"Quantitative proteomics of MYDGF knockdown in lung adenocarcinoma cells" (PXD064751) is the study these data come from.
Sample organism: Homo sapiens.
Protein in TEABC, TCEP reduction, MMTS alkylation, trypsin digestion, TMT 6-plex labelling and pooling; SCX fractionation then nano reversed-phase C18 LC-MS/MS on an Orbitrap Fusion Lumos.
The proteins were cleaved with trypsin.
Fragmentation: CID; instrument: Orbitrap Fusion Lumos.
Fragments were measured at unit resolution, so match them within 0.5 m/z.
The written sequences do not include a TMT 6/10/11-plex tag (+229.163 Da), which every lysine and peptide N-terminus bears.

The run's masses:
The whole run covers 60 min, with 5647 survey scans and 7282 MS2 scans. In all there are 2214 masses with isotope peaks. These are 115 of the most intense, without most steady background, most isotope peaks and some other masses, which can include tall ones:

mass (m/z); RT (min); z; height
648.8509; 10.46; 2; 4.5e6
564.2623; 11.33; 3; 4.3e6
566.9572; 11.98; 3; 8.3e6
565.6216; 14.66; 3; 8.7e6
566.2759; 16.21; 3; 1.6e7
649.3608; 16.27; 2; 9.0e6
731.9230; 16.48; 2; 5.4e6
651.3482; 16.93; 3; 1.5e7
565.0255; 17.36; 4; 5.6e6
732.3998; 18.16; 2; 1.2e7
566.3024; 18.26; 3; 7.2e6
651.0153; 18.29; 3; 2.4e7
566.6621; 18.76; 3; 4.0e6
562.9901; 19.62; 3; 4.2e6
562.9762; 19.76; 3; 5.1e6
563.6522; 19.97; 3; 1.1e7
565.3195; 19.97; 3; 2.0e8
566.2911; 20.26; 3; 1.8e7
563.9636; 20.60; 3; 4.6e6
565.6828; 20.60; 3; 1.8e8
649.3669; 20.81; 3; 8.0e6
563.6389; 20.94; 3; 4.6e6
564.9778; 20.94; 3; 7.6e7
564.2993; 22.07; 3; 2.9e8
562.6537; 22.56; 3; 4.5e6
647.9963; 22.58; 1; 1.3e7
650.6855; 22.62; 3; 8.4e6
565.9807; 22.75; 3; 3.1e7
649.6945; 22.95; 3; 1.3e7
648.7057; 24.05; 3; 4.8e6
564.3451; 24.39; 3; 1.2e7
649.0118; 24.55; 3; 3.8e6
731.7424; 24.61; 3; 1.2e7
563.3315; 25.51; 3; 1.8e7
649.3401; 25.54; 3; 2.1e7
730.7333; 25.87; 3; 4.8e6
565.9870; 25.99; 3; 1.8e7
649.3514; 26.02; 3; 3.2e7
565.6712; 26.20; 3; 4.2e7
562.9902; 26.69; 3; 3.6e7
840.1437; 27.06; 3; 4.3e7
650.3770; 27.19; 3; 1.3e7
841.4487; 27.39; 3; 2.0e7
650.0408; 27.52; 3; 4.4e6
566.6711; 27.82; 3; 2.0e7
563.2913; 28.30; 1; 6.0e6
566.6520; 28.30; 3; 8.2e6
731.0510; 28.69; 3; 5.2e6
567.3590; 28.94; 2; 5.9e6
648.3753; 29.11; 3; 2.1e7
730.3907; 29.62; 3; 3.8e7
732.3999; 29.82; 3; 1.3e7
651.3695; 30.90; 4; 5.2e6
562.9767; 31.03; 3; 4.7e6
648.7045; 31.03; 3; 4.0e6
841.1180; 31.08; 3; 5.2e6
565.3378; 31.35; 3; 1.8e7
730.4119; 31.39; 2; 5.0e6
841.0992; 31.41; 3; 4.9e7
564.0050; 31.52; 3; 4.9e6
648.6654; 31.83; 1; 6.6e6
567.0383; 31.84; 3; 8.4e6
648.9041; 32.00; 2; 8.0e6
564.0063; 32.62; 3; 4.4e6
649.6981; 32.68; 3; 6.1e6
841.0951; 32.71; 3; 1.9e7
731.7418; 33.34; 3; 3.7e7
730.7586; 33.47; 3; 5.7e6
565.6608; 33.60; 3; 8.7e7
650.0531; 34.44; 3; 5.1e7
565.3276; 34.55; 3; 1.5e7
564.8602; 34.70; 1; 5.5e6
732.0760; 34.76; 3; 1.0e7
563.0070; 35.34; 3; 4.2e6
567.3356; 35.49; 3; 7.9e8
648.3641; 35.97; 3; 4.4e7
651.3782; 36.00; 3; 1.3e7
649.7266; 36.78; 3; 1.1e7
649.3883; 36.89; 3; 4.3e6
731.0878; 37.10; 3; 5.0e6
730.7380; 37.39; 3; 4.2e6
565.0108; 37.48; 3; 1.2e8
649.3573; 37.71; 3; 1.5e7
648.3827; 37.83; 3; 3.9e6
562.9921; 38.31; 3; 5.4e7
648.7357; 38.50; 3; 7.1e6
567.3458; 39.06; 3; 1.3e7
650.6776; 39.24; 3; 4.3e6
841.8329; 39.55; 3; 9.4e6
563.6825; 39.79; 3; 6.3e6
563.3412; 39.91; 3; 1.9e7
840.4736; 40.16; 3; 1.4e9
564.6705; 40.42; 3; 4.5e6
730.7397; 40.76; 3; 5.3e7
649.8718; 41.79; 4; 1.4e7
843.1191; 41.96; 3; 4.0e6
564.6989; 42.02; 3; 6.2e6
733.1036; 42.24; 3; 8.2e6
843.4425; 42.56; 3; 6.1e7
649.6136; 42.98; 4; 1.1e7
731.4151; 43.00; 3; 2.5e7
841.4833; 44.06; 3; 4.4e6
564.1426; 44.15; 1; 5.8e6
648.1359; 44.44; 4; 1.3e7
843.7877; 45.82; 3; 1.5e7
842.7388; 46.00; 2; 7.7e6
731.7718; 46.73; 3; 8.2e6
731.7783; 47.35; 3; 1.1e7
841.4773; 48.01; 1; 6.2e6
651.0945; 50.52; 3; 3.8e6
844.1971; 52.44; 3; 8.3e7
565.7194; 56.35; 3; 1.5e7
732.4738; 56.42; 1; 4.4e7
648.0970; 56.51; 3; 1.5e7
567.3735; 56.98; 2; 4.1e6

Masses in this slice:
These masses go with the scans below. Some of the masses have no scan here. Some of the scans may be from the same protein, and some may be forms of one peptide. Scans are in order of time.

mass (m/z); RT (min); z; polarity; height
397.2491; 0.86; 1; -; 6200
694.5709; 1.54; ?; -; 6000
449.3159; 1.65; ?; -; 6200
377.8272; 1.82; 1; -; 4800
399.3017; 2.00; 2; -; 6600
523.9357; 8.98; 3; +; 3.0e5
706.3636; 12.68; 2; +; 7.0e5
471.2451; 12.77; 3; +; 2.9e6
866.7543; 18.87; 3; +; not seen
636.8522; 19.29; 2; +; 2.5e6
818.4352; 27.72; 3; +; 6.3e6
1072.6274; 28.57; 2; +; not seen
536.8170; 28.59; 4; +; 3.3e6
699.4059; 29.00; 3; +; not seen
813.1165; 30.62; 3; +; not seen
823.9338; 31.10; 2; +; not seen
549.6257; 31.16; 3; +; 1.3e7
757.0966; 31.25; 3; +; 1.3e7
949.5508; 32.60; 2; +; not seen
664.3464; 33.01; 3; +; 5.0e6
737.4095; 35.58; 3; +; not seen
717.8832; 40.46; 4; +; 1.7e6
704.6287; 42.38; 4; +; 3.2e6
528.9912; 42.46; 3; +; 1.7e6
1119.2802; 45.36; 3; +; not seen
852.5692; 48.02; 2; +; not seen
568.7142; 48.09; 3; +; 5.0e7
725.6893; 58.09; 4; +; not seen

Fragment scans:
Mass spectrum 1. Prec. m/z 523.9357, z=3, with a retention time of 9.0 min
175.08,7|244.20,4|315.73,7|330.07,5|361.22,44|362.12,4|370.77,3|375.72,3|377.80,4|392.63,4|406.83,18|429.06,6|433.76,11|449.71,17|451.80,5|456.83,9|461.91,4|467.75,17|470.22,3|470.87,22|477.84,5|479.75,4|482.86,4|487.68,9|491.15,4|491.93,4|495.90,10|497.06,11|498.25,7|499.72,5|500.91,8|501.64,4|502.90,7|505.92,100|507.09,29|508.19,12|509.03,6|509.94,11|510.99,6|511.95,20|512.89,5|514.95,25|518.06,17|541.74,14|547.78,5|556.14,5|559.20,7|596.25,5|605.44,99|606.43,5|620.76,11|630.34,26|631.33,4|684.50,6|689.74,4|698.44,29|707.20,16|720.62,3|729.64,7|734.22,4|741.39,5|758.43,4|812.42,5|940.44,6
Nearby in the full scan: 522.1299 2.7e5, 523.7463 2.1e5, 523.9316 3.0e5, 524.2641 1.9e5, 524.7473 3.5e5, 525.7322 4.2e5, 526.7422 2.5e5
Annotated peaks:
* 605.44 = b_9 2+
* 361.22 = y_3
* 698.44 = b_11 2+
* 630.34 = y_6
* 470.87 = b_6 2+ or y_9-H2O 2+
* 406.83 = b_5 2+
* 518.06 = p-H2O 3+
* 315.73 = y_6 2+
* 175.08 = y_1
* 547.78 = b_8 2+
* 812.42 = b_5
* 758.43 = y_7
* 362.12 = y_3 iso1
* 479.75 = y_9 2+
* 631.33 = y_6 iso1
Candidate sequences:
#1 REPAEQPGDGER 0.99

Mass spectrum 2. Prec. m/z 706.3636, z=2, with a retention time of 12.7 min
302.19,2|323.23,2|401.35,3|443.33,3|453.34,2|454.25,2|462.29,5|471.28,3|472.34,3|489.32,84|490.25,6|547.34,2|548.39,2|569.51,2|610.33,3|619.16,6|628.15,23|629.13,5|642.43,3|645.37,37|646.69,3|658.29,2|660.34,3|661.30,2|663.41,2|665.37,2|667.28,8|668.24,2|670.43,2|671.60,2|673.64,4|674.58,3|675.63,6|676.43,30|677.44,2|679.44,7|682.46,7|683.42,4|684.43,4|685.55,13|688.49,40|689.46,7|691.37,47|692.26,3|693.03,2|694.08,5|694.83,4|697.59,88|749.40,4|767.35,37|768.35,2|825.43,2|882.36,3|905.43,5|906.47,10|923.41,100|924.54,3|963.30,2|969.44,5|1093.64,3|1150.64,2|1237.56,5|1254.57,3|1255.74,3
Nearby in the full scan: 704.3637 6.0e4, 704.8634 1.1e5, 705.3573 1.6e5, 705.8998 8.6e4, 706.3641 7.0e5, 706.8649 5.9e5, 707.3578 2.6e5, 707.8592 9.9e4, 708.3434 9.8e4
Annotated peaks:
* 923.41 = b_6
* 697.59 = p-H2O 2+
* 489.32 = y_5
* 767.35 = y_7
* 645.37 = b_4
* 628.15 = b_4-NH3
* 906.47 = b_6-NH3
* 490.25 = y_5 iso1
* 969.44 = y_9
* 905.43 = b_6-H2O
* 629.13 = b_4-NH3 iso1
* 1237.56 = b_10
* 749.40 = y_7-H2O
* 472.34 = y_5-NH3
* 471.28 = y_5-H2O
* 924.54 = b_6 iso1
* 882.36 = y_8
* 443.33 = b_2
* 1093.64 = b_8
* 768.35 = y_7 iso1
* 302.19 = y_3-NH3
* 1150.64 = b_9
Candidate sequences:
#1 GRSDYDGIGSR 0.99

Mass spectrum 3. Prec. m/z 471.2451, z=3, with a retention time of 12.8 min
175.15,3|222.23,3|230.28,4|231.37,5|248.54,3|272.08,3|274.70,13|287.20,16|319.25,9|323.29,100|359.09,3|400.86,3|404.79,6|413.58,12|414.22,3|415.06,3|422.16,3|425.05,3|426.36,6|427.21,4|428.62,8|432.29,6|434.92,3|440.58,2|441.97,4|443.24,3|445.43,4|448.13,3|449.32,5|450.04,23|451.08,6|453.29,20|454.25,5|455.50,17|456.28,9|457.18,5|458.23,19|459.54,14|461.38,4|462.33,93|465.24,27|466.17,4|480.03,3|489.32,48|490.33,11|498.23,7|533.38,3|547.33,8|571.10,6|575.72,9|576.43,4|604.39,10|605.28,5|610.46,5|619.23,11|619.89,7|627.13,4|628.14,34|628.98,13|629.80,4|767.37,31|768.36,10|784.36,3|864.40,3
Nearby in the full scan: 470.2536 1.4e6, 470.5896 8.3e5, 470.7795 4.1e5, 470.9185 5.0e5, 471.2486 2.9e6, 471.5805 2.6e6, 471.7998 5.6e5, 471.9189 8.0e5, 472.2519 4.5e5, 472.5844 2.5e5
Same neutral mass as scan 2, in a different charge state and at about the same time. Shared peaks include that scan's b_2, y_5 and y_7.
Annotated peaks:
* 323.29 = b_4 2+
* 462.33 = b_6 2+
* 489.32 = y_5
* 767.37 = y_7
* 465.24 = p-H2O 3+
* 453.29 = b_6-H2O 2+
* 287.20 = b_1
* 619.23 = b_10 2+
* 490.33 = y_5 iso1
* 604.39 = y_6
* 768.36 = y_7 iso1
* 319.25 = y_3
* 575.72 = b_9 2+
* 547.33 = b_8 2+
* 432.29 = y_4
* 404.79 = b_5 2+
* 605.28 = y_6 iso1
* 443.24 = b_2
* 222.23 = b_2 2+
* 175.15 = y_1
Candidate sequences:
#1 GRSDYDGIGSR 0.99

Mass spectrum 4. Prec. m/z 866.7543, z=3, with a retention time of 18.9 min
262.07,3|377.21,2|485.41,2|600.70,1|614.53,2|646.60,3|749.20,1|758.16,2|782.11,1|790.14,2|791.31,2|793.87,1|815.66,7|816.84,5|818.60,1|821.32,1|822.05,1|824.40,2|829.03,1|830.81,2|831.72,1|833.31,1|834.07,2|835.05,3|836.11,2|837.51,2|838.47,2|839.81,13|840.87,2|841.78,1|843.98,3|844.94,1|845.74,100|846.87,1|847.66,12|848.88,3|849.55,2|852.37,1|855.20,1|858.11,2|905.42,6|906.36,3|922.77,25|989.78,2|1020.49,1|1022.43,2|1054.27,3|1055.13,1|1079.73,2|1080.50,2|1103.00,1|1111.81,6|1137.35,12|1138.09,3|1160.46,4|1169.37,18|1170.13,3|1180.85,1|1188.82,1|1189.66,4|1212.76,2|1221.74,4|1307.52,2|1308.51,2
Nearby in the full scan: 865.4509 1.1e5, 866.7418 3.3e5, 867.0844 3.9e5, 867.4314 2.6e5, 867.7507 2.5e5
Annotated peaks:
* 1169.37 = b_17 2+
* 839.81 = y_15-NH3 2+
* 847.66 = b_11 2+
* 905.42 = y_8
* 1111.81 = b_16 2+
* 906.36 = y_8 iso1
* 262.07 = y_2
* 1054.27 = b_15 2+
* 646.60 = b_7 2+
* 838.47 = b_11-H2O 2+
* 790.14 = b_10 2+
* 1212.76 = b_18 2+
* 989.78 = b_14 2+
Candidate sequences:
#1 GLKM(+15.99)EEEGTEDNGLEDDSR 0.70

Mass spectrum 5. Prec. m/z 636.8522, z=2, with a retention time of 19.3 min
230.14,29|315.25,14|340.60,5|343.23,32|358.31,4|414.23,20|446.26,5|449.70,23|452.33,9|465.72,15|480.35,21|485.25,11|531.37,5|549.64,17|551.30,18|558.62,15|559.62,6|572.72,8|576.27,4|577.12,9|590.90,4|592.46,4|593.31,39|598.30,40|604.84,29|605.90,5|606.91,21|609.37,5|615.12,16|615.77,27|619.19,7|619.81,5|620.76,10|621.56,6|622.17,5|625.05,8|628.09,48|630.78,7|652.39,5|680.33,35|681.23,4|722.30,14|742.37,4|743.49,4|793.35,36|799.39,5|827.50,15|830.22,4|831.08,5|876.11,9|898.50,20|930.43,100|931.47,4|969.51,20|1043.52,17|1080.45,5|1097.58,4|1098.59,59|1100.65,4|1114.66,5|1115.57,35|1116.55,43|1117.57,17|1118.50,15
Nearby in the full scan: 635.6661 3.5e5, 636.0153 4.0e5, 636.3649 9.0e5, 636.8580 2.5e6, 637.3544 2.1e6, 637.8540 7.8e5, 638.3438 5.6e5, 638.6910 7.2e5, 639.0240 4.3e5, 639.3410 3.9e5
Annotated peaks:
* 930.43 = y_8
* 1098.59 = b_8
* 628.09 = p-H2O 2+
* 593.31 = y_5
* 793.35 = y_7
* 680.33 = b_4
* 343.23 = b_1
* 449.70 = b_6 2+
* 480.35 = b_2
* 898.50 = b_6
* 969.51 = b_7
* 414.23 = b_5 2+
* 551.30 = b_3
* 827.50 = b_5
* 465.72 = y_8 2+
* 722.30 = y_6
* 315.25 = a_1
* 485.25 = b_7 2+
* 452.33 = a_2
* 799.39 = a_5
* 652.39 = a_4
* 446.26 = y_4
* 931.47 = y_8 iso1
* 576.27 = y_5-NH3
* 681.23 = b_4 iso1
Candidate sequences:
#1 LHAEFAAER 0.99

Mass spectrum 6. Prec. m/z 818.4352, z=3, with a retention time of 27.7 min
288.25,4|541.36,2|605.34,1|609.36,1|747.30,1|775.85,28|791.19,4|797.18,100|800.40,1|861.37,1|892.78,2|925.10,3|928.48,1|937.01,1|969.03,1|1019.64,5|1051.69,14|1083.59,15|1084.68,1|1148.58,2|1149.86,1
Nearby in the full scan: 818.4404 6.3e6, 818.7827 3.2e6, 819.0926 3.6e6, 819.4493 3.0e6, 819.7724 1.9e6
Annotated peaks:
* 797.18 = b_10 2+
* 1083.59 = b_16 2+
* 288.25 = y_2
* 925.10 = y_15 2+
Candidate sequences:
#1 M(+15.99)LDAAVIKM(+15.99)EGGTENDLR 0.90

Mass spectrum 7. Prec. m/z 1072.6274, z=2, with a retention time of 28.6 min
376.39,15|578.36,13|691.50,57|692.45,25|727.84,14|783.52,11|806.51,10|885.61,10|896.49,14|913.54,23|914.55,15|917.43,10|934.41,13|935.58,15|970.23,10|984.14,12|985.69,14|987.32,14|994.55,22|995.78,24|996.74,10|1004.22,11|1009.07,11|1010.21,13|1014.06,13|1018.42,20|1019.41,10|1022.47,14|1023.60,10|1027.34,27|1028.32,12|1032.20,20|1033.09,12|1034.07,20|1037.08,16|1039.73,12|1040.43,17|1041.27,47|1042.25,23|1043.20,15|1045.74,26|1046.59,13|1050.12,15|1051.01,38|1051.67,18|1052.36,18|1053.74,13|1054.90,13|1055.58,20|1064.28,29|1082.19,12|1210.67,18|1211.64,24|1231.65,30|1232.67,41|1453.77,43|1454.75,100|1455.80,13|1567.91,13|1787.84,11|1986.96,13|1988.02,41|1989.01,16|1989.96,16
Annotated peaks:
* 691.50 = y_4
* 1453.77 = b_11
* 1231.65 = y_9
* 692.45 = y_4 iso1
* 913.54 = b_6
* 1210.67 = b_9
* 376.39 = y_1
* 914.55 = b_6 iso1
* 896.49 = b_6-NH3
* 934.41 = y_6
* 578.36 = y_3
* 783.52 = b_5-NH3
* 885.61 = a_6
* 917.43 = y_6-NH3
* 806.51 = y_5
Candidate sequences:
#1 ALRETLPAEQDLTTK 0.99

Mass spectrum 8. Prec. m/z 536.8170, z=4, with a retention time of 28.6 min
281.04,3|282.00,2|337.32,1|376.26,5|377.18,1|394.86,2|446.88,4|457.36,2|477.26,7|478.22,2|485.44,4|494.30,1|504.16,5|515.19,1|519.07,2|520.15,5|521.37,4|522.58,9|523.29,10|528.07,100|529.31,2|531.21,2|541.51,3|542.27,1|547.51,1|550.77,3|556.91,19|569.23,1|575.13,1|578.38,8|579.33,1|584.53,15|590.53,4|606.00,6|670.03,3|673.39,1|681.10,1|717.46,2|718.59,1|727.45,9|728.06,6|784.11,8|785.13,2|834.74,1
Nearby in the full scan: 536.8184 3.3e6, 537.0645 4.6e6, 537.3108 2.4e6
Annotated peaks:
* 523.29 = y_7-H2O 2+
* 727.45 = b_11 2+
* 578.38 = y_3
* 784.11 = b_12 2+
* 477.26 = y_2
* 606.00 = b_9 2+
* 376.26 = y_1
* 670.03 = b_10 2+
* 541.51 = b_8 2+
* 457.36 = b_6 2+
* 478.22 = y_2 iso1
* 377.18 = y_1 iso1
* 579.33 = y_3 iso1
Candidate sequences:
#1 ALRETLPAEQDLTTK 0.99

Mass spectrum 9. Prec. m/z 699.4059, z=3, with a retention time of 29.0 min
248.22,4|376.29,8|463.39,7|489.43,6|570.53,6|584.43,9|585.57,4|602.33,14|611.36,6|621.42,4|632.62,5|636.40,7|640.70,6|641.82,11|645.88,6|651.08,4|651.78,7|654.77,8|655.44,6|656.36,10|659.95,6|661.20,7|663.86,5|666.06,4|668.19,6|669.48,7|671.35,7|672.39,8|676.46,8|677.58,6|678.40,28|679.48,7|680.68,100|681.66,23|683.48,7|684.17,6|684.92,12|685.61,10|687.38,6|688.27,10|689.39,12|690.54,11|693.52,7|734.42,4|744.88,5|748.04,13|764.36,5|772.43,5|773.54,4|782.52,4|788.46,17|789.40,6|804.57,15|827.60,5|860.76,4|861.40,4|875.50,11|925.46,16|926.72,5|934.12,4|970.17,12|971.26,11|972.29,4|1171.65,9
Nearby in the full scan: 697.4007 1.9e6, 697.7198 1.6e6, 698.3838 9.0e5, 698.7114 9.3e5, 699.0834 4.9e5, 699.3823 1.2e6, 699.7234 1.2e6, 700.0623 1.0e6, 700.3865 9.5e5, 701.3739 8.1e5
Annotated peaks:
* 788.46 = y_5
* 925.46 = y_6
* 804.57 = b_12 2+
* 602.33 = y_3 or y_9-H2O 2+
* 748.04 = b_11 2+ or y_11-H2O 2+
* 875.50 = b_5
* 1171.65 = b_8
* 584.43 = b_3
* 376.29 = y_1
* 654.77 = b_9 2+
* 463.39 = y_6 2+
* 683.48 = b_10 2+
* 489.43 = y_2
* 789.40 = y_5 iso1
* 611.36 = y_9 2+
* 585.57 = b_3 iso1
Candidate sequences:
#1 LLQM(+31.99)QPAQHGEIIK 0.90

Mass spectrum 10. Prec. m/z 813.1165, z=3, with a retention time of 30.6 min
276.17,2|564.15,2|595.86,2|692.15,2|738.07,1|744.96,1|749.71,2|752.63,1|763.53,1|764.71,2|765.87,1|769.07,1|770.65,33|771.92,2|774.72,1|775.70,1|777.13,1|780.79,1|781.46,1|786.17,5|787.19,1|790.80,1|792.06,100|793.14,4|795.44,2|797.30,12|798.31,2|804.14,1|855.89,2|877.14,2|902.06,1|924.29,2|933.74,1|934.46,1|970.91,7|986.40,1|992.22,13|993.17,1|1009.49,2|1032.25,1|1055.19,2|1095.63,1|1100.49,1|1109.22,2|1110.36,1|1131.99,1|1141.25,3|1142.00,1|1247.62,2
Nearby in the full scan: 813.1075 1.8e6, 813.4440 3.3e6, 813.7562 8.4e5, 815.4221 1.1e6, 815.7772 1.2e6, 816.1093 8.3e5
Annotated peaks:
* 1055.19 = y_16 2+
Candidate sequences:
#1 VM(+15.99)ETQAQVDELKGIM(+15.99)VR 0.90

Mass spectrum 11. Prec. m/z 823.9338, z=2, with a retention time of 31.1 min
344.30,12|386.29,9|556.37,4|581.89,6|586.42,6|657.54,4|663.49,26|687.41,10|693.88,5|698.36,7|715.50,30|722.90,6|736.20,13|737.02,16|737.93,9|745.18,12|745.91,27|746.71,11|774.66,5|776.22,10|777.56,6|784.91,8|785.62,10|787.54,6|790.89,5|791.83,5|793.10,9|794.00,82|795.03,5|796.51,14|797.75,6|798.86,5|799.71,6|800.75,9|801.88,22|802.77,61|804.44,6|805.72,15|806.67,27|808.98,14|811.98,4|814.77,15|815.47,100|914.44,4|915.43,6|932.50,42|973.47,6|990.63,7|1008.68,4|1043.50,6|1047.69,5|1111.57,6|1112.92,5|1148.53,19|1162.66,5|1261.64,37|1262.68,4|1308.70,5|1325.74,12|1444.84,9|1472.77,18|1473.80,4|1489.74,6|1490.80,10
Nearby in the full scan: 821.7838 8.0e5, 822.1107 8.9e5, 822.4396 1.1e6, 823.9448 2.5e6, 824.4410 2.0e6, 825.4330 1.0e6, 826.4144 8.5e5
Annotated peaks:
* 932.50 = y_7
* 1261.64 = y_10
* 715.50 = b_4
* 663.49 = b_9 2+
* 1148.53 = y_9
* 1472.77 = b_10
* 737.02 = b_10 2+
* 814.77 = p-H2O 2+
* 1325.74 = b_9
* 687.41 = a_4
* 1444.84 = a_10
* 386.29 = b_1
* 698.36 = b_4-NH3
* 990.63 = b_6
* 804.44 = y_6
* 915.43 = y_7-NH3
* 586.42 = b_3
* 581.89 = b_8 2+
* 1043.50 = y_8-H2O
* 1162.66 = b_8
* 1308.70 = b_9-NH3
* 1473.80 = b_10 iso1
* 556.37 = y_4
* 914.44 = y_7-H2O
* 1262.68 = y_10 iso1
Candidate sequences:
#1 RISEQFTAM(+31.99)FR 0.90

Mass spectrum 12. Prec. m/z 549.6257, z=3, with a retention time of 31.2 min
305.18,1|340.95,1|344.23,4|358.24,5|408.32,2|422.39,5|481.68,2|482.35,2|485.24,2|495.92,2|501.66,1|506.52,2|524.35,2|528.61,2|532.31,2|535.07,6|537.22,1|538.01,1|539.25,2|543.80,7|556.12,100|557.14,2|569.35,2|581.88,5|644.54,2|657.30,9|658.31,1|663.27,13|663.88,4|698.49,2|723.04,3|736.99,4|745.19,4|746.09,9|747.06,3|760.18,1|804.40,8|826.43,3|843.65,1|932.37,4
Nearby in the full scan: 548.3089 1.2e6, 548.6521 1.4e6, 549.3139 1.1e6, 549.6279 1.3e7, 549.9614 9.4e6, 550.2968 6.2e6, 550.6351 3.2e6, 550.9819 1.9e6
Same neutral mass as scan 11, at another charge and at about the same time. Recurring here: that scan's b_8 2+, b_9 2+, b_10 2+, y_4, y_6 and y_7.
Annotated peaks:
* 556.12 = y_4
* 663.27 = b_9 2+
* 657.30 = y_5
* 804.40 = y_6
* 543.80 = p-H2O 3+
* 422.39 = b_5 2+
* 581.88 = b_8 2+
* 736.99 = b_10 2+
* 932.37 = y_7
* 826.43 = b_5-NH3
* 557.14 = y_4 iso1
* 495.92 = b_6 2+
* 482.35 = b_2-NH3
* 658.31 = y_5 iso1
Candidate sequences:
#1 RISEQFTAM(+31.99)FR 0.90

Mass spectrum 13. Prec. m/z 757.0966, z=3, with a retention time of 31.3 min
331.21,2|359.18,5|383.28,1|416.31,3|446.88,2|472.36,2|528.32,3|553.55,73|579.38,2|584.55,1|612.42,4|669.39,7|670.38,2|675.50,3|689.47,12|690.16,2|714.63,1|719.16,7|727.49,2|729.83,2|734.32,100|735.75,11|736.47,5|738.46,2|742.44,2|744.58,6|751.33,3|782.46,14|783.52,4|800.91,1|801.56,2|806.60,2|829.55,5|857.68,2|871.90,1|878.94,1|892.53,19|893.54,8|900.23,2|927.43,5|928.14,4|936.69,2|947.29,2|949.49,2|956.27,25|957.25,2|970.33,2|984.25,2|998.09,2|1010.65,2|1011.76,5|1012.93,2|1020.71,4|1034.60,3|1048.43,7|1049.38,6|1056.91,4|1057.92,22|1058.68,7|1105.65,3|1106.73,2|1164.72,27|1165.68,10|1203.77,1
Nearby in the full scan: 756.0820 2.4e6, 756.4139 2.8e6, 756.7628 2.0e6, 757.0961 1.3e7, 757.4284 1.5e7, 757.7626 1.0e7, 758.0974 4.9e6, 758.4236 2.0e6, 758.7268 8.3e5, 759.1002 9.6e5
Annotated peaks:
* 553.55 = y_12 2+
* 1164.72 = b_10
* 956.27 = y_21 2+
* 892.53 = y_10
* 782.46 = b_6
* 689.47 = b_12 2+
* 735.75 = y_16-H2O 2+ or y_16-NH3 2+
* 1165.68 = b_10 iso1
* 893.54 = y_10 iso1
* 669.39 = b_5
* 744.58 = y_16 2+
* 359.18 = b_1
* 829.55 = y_18 2+
* 927.43 = y_20 2+
* 612.42 = b_4
* 783.52 = b_6 iso1
* 1105.65 = y_12
* 416.31 = b_2
* 528.32 = y_6
* 670.38 = b_5 iso1
* 900.23 = b_17 2+
* 331.21 = a_1
* 1106.73 = y_12 iso1
Candidate sequences:
#1 EGPVGLPGIDGRPGPIGPAGAR 0.99

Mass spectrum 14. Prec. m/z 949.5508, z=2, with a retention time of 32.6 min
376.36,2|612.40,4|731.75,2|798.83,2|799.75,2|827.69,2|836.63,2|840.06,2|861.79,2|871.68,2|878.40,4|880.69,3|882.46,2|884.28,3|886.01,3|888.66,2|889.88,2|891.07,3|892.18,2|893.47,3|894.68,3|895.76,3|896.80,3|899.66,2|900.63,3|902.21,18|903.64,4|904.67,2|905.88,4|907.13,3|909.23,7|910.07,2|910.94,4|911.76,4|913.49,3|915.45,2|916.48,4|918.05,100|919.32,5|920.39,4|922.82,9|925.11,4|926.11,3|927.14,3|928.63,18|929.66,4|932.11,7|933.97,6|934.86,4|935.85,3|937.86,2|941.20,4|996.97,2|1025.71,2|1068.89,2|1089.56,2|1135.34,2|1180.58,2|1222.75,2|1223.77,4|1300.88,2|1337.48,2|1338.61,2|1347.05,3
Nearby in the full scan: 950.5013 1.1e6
Annotated peaks:
* 1222.75 = y_8
* 376.36 = y_1
Candidate sequences:
#1 M(+15.99)ALDIEIATYRK 0.80

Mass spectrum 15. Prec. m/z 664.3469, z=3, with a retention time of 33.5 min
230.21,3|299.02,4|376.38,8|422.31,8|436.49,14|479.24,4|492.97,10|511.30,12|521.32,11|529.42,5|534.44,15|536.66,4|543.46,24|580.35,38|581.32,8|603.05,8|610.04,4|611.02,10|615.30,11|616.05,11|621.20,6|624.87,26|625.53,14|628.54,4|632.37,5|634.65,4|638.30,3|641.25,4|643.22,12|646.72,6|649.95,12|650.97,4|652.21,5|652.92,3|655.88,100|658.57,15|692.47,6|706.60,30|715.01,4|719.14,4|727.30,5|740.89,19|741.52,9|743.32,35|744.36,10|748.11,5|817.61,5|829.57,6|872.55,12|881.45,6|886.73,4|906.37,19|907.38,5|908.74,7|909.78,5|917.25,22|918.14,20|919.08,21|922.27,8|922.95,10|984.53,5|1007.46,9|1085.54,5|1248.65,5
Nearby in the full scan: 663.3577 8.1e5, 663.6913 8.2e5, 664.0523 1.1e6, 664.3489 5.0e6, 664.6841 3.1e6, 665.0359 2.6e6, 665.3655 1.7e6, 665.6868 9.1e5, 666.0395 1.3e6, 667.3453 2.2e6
Annotated peaks: -
Candidate sequences: no peptide assigned

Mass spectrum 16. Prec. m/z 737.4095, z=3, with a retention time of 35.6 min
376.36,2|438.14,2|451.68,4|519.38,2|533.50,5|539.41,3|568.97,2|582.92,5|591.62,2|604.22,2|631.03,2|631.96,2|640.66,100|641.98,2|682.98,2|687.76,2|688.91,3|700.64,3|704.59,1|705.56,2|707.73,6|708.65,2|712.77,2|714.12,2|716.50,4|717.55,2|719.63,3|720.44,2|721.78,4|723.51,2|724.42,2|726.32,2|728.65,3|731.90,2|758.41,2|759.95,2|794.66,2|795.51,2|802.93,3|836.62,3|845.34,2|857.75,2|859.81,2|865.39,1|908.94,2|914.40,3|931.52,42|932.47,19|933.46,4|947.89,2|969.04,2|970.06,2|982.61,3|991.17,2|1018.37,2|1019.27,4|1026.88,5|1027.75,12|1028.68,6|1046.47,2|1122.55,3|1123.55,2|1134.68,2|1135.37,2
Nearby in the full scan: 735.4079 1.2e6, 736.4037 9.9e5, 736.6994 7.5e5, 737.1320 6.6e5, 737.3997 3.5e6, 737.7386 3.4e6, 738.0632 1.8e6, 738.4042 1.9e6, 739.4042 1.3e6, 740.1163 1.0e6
Annotated peaks:
* 640.66 = b_7 2+
* 931.52 = y_8
* 932.47 = y_8 iso1
* 802.93 = b_10 2+
* 688.91 = b_8 2+
* 1046.47 = y_9
Candidate sequences:
#1 SVKEYVDPNNIFGNR 0.99

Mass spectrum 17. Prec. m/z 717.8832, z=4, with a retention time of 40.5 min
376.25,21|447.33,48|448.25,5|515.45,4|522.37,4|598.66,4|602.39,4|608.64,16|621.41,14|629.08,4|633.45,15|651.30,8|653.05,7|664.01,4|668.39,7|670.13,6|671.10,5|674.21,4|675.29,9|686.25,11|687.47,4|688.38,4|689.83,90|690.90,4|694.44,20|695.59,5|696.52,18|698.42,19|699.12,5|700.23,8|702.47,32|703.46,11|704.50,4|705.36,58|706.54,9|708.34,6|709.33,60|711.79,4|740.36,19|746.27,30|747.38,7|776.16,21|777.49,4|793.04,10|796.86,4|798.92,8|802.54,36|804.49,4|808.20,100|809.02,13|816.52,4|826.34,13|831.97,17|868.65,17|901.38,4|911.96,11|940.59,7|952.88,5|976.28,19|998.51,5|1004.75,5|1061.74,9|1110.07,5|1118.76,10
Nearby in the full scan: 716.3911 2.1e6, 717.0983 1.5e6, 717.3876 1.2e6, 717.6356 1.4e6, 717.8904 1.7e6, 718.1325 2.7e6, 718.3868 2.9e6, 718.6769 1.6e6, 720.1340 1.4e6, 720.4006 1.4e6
Annotated peaks:
* 447.33 = y_2
* 702.47 = b_10 2+
* 376.25 = y_1
* 776.16 = b_11 2+
* 976.28 = b_16 2+
* 868.65 = b_13 2+
* 633.45 = y_3
* 911.96 = b_14 2+
* 1118.76 = b_19 2+
* 675.29 = b_4
* 1061.74 = b_18 2+
* 940.59 = b_15 2+
* 448.25 = y_2 iso1
* 1004.75 = b_17 2+
* 804.49 = b_12 2+
Candidate sequences:
#1 GQIFRPDNFVFGQSGAGNNWAK 0.99

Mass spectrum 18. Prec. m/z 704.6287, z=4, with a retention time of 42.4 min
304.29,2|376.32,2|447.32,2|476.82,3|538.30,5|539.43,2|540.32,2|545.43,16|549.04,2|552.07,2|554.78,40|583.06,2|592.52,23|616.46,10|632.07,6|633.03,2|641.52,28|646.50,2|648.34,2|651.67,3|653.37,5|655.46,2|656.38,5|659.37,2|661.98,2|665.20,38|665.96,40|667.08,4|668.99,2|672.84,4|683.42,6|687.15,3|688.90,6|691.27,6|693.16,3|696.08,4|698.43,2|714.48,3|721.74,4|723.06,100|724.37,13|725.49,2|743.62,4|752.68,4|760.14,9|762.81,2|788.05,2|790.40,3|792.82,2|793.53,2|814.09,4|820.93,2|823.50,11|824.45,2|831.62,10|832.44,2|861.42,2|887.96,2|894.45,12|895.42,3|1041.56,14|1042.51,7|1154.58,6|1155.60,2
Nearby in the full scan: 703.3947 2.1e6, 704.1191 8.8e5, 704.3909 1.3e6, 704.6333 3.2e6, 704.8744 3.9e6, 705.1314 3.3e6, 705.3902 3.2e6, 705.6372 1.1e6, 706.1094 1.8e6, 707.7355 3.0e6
Annotated peaks:
* 554.78 = b_12 3+
* 665.96 = b_9 2+
* 665.20 = b_15 3+
* 641.52 = b_14 3+
* 592.52 = b_13 3+
* 1041.56 = y_9
* 724.37 = y_6
* 894.45 = y_8
* 823.50 = y_7
* 831.62 = b_12 2+
* 616.46 = b_8 2+
* 760.14 = b_18 3+
* 1042.51 = y_9 iso1
* 1154.58 = y_10
* 538.30 = y_4
* 653.37 = y_5
* 743.62 = y_13 2+
* 895.42 = y_8 iso1
* 714.48 = b_10 2+
* 824.45 = y_7 iso1
* 887.96 = b_13 2+
* 1155.60 = y_10 iso1
* 539.43 = y_4 iso1
* 725.49 = y_6 iso1
Candidate sequences:
#1 YRGVSFYEVPPHLFAVADTVYR 0.99

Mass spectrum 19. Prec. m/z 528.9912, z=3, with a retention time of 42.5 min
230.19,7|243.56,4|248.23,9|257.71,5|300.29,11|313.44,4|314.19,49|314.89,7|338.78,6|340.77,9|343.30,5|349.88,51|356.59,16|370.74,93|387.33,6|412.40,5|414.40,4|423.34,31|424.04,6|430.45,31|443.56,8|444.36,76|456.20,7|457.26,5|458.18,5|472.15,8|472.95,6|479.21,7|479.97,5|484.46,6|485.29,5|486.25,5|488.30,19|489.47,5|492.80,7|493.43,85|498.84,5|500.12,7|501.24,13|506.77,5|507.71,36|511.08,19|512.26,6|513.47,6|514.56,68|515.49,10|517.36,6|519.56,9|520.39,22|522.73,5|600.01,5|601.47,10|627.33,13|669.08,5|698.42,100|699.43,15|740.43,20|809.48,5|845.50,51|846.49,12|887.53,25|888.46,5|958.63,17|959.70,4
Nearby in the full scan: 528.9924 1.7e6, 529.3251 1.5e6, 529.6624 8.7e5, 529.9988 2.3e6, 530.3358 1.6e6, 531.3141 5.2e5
Annotated peaks:
* 698.42 = y_6
* 370.74 = b_4 2+
* 444.36 = b_5 2+
* 349.88 = y_6 2+
* 845.50 = y_7
* 314.19 = b_3 2+
* 423.34 = y_7 2+
* 887.53 = b_5
* 740.43 = b_4
* 488.30 = y_4
* 958.63 = y_8
* 699.43 = y_6 iso1
* 627.33 = b_3
* 846.49 = y_7 iso1
* 601.47 = y_5
* 340.77 = y_6-H2O 2+
* 492.80 = b_6 2+
* 387.33 = y_3
* 257.71 = b_2 2+
* 489.47 = y_4 iso1
* 600.01 = b_8 2+
* 888.46 = b_5 iso1
* 959.70 = y_8 iso1
Candidate sequences:
#1 M(+15.99)HLLFPLTLVR 0.99

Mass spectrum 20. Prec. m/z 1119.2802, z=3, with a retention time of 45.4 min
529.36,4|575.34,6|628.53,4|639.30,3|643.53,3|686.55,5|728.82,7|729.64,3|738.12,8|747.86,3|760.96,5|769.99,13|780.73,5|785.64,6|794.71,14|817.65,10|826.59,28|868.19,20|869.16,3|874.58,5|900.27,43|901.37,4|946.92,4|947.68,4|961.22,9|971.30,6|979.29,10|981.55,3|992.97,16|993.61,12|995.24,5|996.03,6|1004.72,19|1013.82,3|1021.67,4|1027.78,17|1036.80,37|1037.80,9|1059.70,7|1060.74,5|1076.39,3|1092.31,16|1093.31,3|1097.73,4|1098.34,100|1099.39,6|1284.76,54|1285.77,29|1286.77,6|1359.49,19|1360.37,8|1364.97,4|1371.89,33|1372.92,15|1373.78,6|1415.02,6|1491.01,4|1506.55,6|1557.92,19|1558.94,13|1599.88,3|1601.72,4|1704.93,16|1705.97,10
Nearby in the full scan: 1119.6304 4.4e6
Annotated peaks:
* 1284.76 = y_12
* 900.27 = b_11 2+
* 1036.80 = b_13 2+
* 1371.89 = y_13
* 1285.77 = y_12 iso1
* 826.59 = b_10 2+
* 1359.49 = y_22 2+
* 1557.92 = y_14
* 1027.78 = b_13-H2O 2+
* 992.97 = b_12 2+
* 1704.93 = y_15
* 1372.92 = y_13 iso1
* 769.99 = b_9 2+
* 1558.94 = y_14 iso1
* 1705.97 = y_15 iso1
* 817.65 = b_10-H2O 2+
* 1059.70 = y_10
* 1506.55 = b_22 2+
* 874.58 = y_8
* 1060.74 = y_10 iso1
* 686.55 = y_13 2+
* 1364.97 = b_19 2+
* 628.53 = y_6
* 529.36 = y_5
* 639.30 = b_3
Candidate sequences:
#1 M(+15.99)FDKQQANTIFWSPQGQFVVLAGLR 0.90

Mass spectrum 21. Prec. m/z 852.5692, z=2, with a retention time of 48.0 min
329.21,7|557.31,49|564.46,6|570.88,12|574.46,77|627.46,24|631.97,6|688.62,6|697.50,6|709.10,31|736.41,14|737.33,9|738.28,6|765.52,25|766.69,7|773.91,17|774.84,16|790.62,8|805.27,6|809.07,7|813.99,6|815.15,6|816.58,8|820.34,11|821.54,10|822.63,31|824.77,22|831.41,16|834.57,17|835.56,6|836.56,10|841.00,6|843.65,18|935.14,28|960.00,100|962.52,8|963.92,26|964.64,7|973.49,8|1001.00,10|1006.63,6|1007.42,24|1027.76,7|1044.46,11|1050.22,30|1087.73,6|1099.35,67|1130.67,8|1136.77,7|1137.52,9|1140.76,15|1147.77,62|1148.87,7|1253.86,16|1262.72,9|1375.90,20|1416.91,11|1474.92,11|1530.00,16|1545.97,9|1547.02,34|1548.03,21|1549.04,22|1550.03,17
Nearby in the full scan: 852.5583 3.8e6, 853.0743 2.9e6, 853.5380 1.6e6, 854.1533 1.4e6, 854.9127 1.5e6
Annotated peaks:
* 574.46 = y_7 2+
* 1147.77 = y_7
* 557.31 = b_3
* 709.10 = b_8 2+
* 765.52 = b_9 2+
* 627.46 = b_7 2+
* 1375.90 = y_9
* 843.65 = p-H2O 2+
* 1253.86 = b_7
* 1530.00 = b_9
* 1140.76 = b_6
* 570.88 = b_6 2+
* 1416.91 = b_8
* 1262.72 = y_8
* 1130.67 = y_7-NH3
* 790.62 = y_6
* 1027.76 = b_5
* 1148.87 = y_7 iso1
* 329.21 = b_1
* 688.62 = y_9 2+
* 631.97 = y_8 2+
* 564.46 = y_4
Candidate sequences:
#1 VLDKLLLYLR 0.99

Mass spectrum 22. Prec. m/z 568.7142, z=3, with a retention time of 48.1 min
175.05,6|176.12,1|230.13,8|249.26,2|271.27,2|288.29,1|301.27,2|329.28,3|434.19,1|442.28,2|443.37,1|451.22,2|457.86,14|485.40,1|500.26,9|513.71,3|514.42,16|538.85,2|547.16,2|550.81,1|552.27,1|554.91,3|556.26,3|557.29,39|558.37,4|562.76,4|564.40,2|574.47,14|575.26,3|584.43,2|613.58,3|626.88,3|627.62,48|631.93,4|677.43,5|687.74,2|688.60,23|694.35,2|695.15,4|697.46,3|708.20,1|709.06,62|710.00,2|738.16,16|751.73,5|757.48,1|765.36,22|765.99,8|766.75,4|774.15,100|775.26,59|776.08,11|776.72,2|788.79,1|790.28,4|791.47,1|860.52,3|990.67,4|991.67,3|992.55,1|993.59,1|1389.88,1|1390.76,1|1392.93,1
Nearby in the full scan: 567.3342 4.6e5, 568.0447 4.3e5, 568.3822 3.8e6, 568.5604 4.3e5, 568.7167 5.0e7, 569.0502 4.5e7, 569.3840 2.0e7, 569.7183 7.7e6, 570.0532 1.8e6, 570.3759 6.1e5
The same neutral mass as scan 21, at another charge and at about the same time. Shared peaks include scan 21's b_7 2+, b_8 2+, b_9 2+, y_4, y_6, y_7 2+, y_8 2+ and y_9 2+.
Annotated peaks:
* 709.06 = b_8 2+
* 627.62 = b_7 2+
* 557.29 = b_3
* 688.60 = y_9 2+
* 765.36 = b_9 2+
* 514.42 = b_5 2+
* 574.47 = y_7 2+
* 457.86 = b_4 2+
* 175.05 = y_1
* 677.43 = y_5
* 790.28 = y_6
* 558.37 = b_3 iso1
* 631.93 = y_8 2+
* 329.28 = b_1
* 442.28 = b_2
* 564.40 = y_4
* 301.27 = a_1
* 451.22 = y_3
* 271.27 = y_2-NH3
* 791.47 = y_6 iso1
Candidate sequences:
#1 VLDKLLLYLR 0.99

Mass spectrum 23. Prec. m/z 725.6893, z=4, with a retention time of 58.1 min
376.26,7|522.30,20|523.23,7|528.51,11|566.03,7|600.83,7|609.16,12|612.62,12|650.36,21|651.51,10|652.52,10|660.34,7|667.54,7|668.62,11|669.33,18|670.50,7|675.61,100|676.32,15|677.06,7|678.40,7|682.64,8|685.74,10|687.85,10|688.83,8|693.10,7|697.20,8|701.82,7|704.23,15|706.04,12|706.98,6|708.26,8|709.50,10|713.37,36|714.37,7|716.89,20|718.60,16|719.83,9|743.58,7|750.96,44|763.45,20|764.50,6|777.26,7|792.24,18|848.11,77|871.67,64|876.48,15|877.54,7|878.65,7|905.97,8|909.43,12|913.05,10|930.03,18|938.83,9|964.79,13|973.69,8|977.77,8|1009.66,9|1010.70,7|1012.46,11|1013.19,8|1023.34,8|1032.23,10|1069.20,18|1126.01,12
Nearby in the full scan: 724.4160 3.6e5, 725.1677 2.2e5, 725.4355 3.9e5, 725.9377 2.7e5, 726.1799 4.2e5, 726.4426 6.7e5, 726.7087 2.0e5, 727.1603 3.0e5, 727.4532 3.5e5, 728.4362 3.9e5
Annotated peaks:
* 650.36 = y_5
* 763.45 = y_6
* 522.30 = y_4
* 1069.20 = b_15 2+
* 792.24 = b_10 2+
* 718.60 = b_9 2+
* 876.48 = y_7
* 1126.01 = b_16 2+
* 612.62 = b_7 2+
* 1012.46 = b_14 2+
* 913.05 = b_12 2+
* 651.51 = y_5 iso1
* 523.23 = y_4 iso1
* 877.54 = y_7 iso1
* 764.50 = y_6 iso1
Candidate sequences:
#1 GYFLKGVLVFLEQALIQYALR 0.99

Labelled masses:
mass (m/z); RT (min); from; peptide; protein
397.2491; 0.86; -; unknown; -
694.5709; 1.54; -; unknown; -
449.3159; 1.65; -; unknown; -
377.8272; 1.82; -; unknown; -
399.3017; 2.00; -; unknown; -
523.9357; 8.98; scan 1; REPAEQPGDGER; SAFB2 (or a close relative)
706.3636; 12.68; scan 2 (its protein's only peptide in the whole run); GRSDYDGIGSR; DDX3X (rests on one peptide)
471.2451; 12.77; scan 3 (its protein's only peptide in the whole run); GRSDYDGIGSR; DDX3X (rests on one peptide)
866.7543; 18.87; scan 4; GLKM(+15.99)EEEGTEDNGLEDDSR (uncertain); SAFB2, if the peptide is right
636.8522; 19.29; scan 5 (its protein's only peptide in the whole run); LHAEFAAER; DCTPP1 (rests on one peptide)
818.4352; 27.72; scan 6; M(+15.99)LDAAVIKM(+15.99)EGGTENDLR; SRRT
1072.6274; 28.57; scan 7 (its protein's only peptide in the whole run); ALRETLPAEQDLTTK; PSMA1 (rests on one peptide)
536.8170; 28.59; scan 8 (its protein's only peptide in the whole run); ALRETLPAEQDLTTK; PSMA1 (rests on one peptide)
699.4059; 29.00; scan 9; LLQM(+31.99)QPAQHGEIIK; AP3B1 (or a close relative)
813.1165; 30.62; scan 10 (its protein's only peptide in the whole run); VM(+15.99)ETQAQVDELKGIM(+15.99)VR; VAMP7 (rests on one peptide)
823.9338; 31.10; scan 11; RISEQFTAM(+31.99)FR; TUBB4B (or a close relative)
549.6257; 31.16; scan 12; RISEQFTAM(+31.99)FR; TUBB4B (or a close relative)
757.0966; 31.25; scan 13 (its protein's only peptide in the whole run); EGPVGLPGIDGRPGPIGPAGAR; COL1A2 (rests on one peptide)
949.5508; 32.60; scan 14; M(+15.99)ALDIEIATYRK (uncertain); VIM (or a close relative), if the peptide is right
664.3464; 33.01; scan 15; unknown; -
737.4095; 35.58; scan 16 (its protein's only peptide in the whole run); SVKEYVDPNNIFGNR; AGPS (rests on one peptide)
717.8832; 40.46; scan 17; GQIFRPDNFVFGQSGAGNNWAK; TUBB4B (or a close relative)
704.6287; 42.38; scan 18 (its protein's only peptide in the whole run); YRGVSFYEVPPHLFAVADTVYR; MYO1C (rests on one peptide)
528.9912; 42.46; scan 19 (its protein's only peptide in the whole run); M(+15.99)HLLFPLTLVR; TMEM59 (rests on one peptide)
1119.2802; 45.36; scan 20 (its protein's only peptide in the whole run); M(+15.99)FDKQQANTIFWSPQGQFVVLAGLR; EIF3B (rests on one peptide)
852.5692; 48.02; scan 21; VLDKLLLYLR; SRRT
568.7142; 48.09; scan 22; VLDKLLLYLR; SRRT
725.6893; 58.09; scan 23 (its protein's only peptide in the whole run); GYFLKGVLVFLEQALIQYALR; SARS1 (rests on one peptide)

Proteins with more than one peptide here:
- Scans 6, 21 and 22: 2 peptides of Serrate RNA effector molecule homolog (SRRT, Q9BXP5). These scans cover residues 249-266 and 608-617 of its 876 residues.
- Scans 11, 12 and 17: 2 peptides of Tubulin beta-4B chain (TUBB4B, P68371). These scans cover residues 82-103 and 380-390 of its 445 residues. Each could also come from a close relative.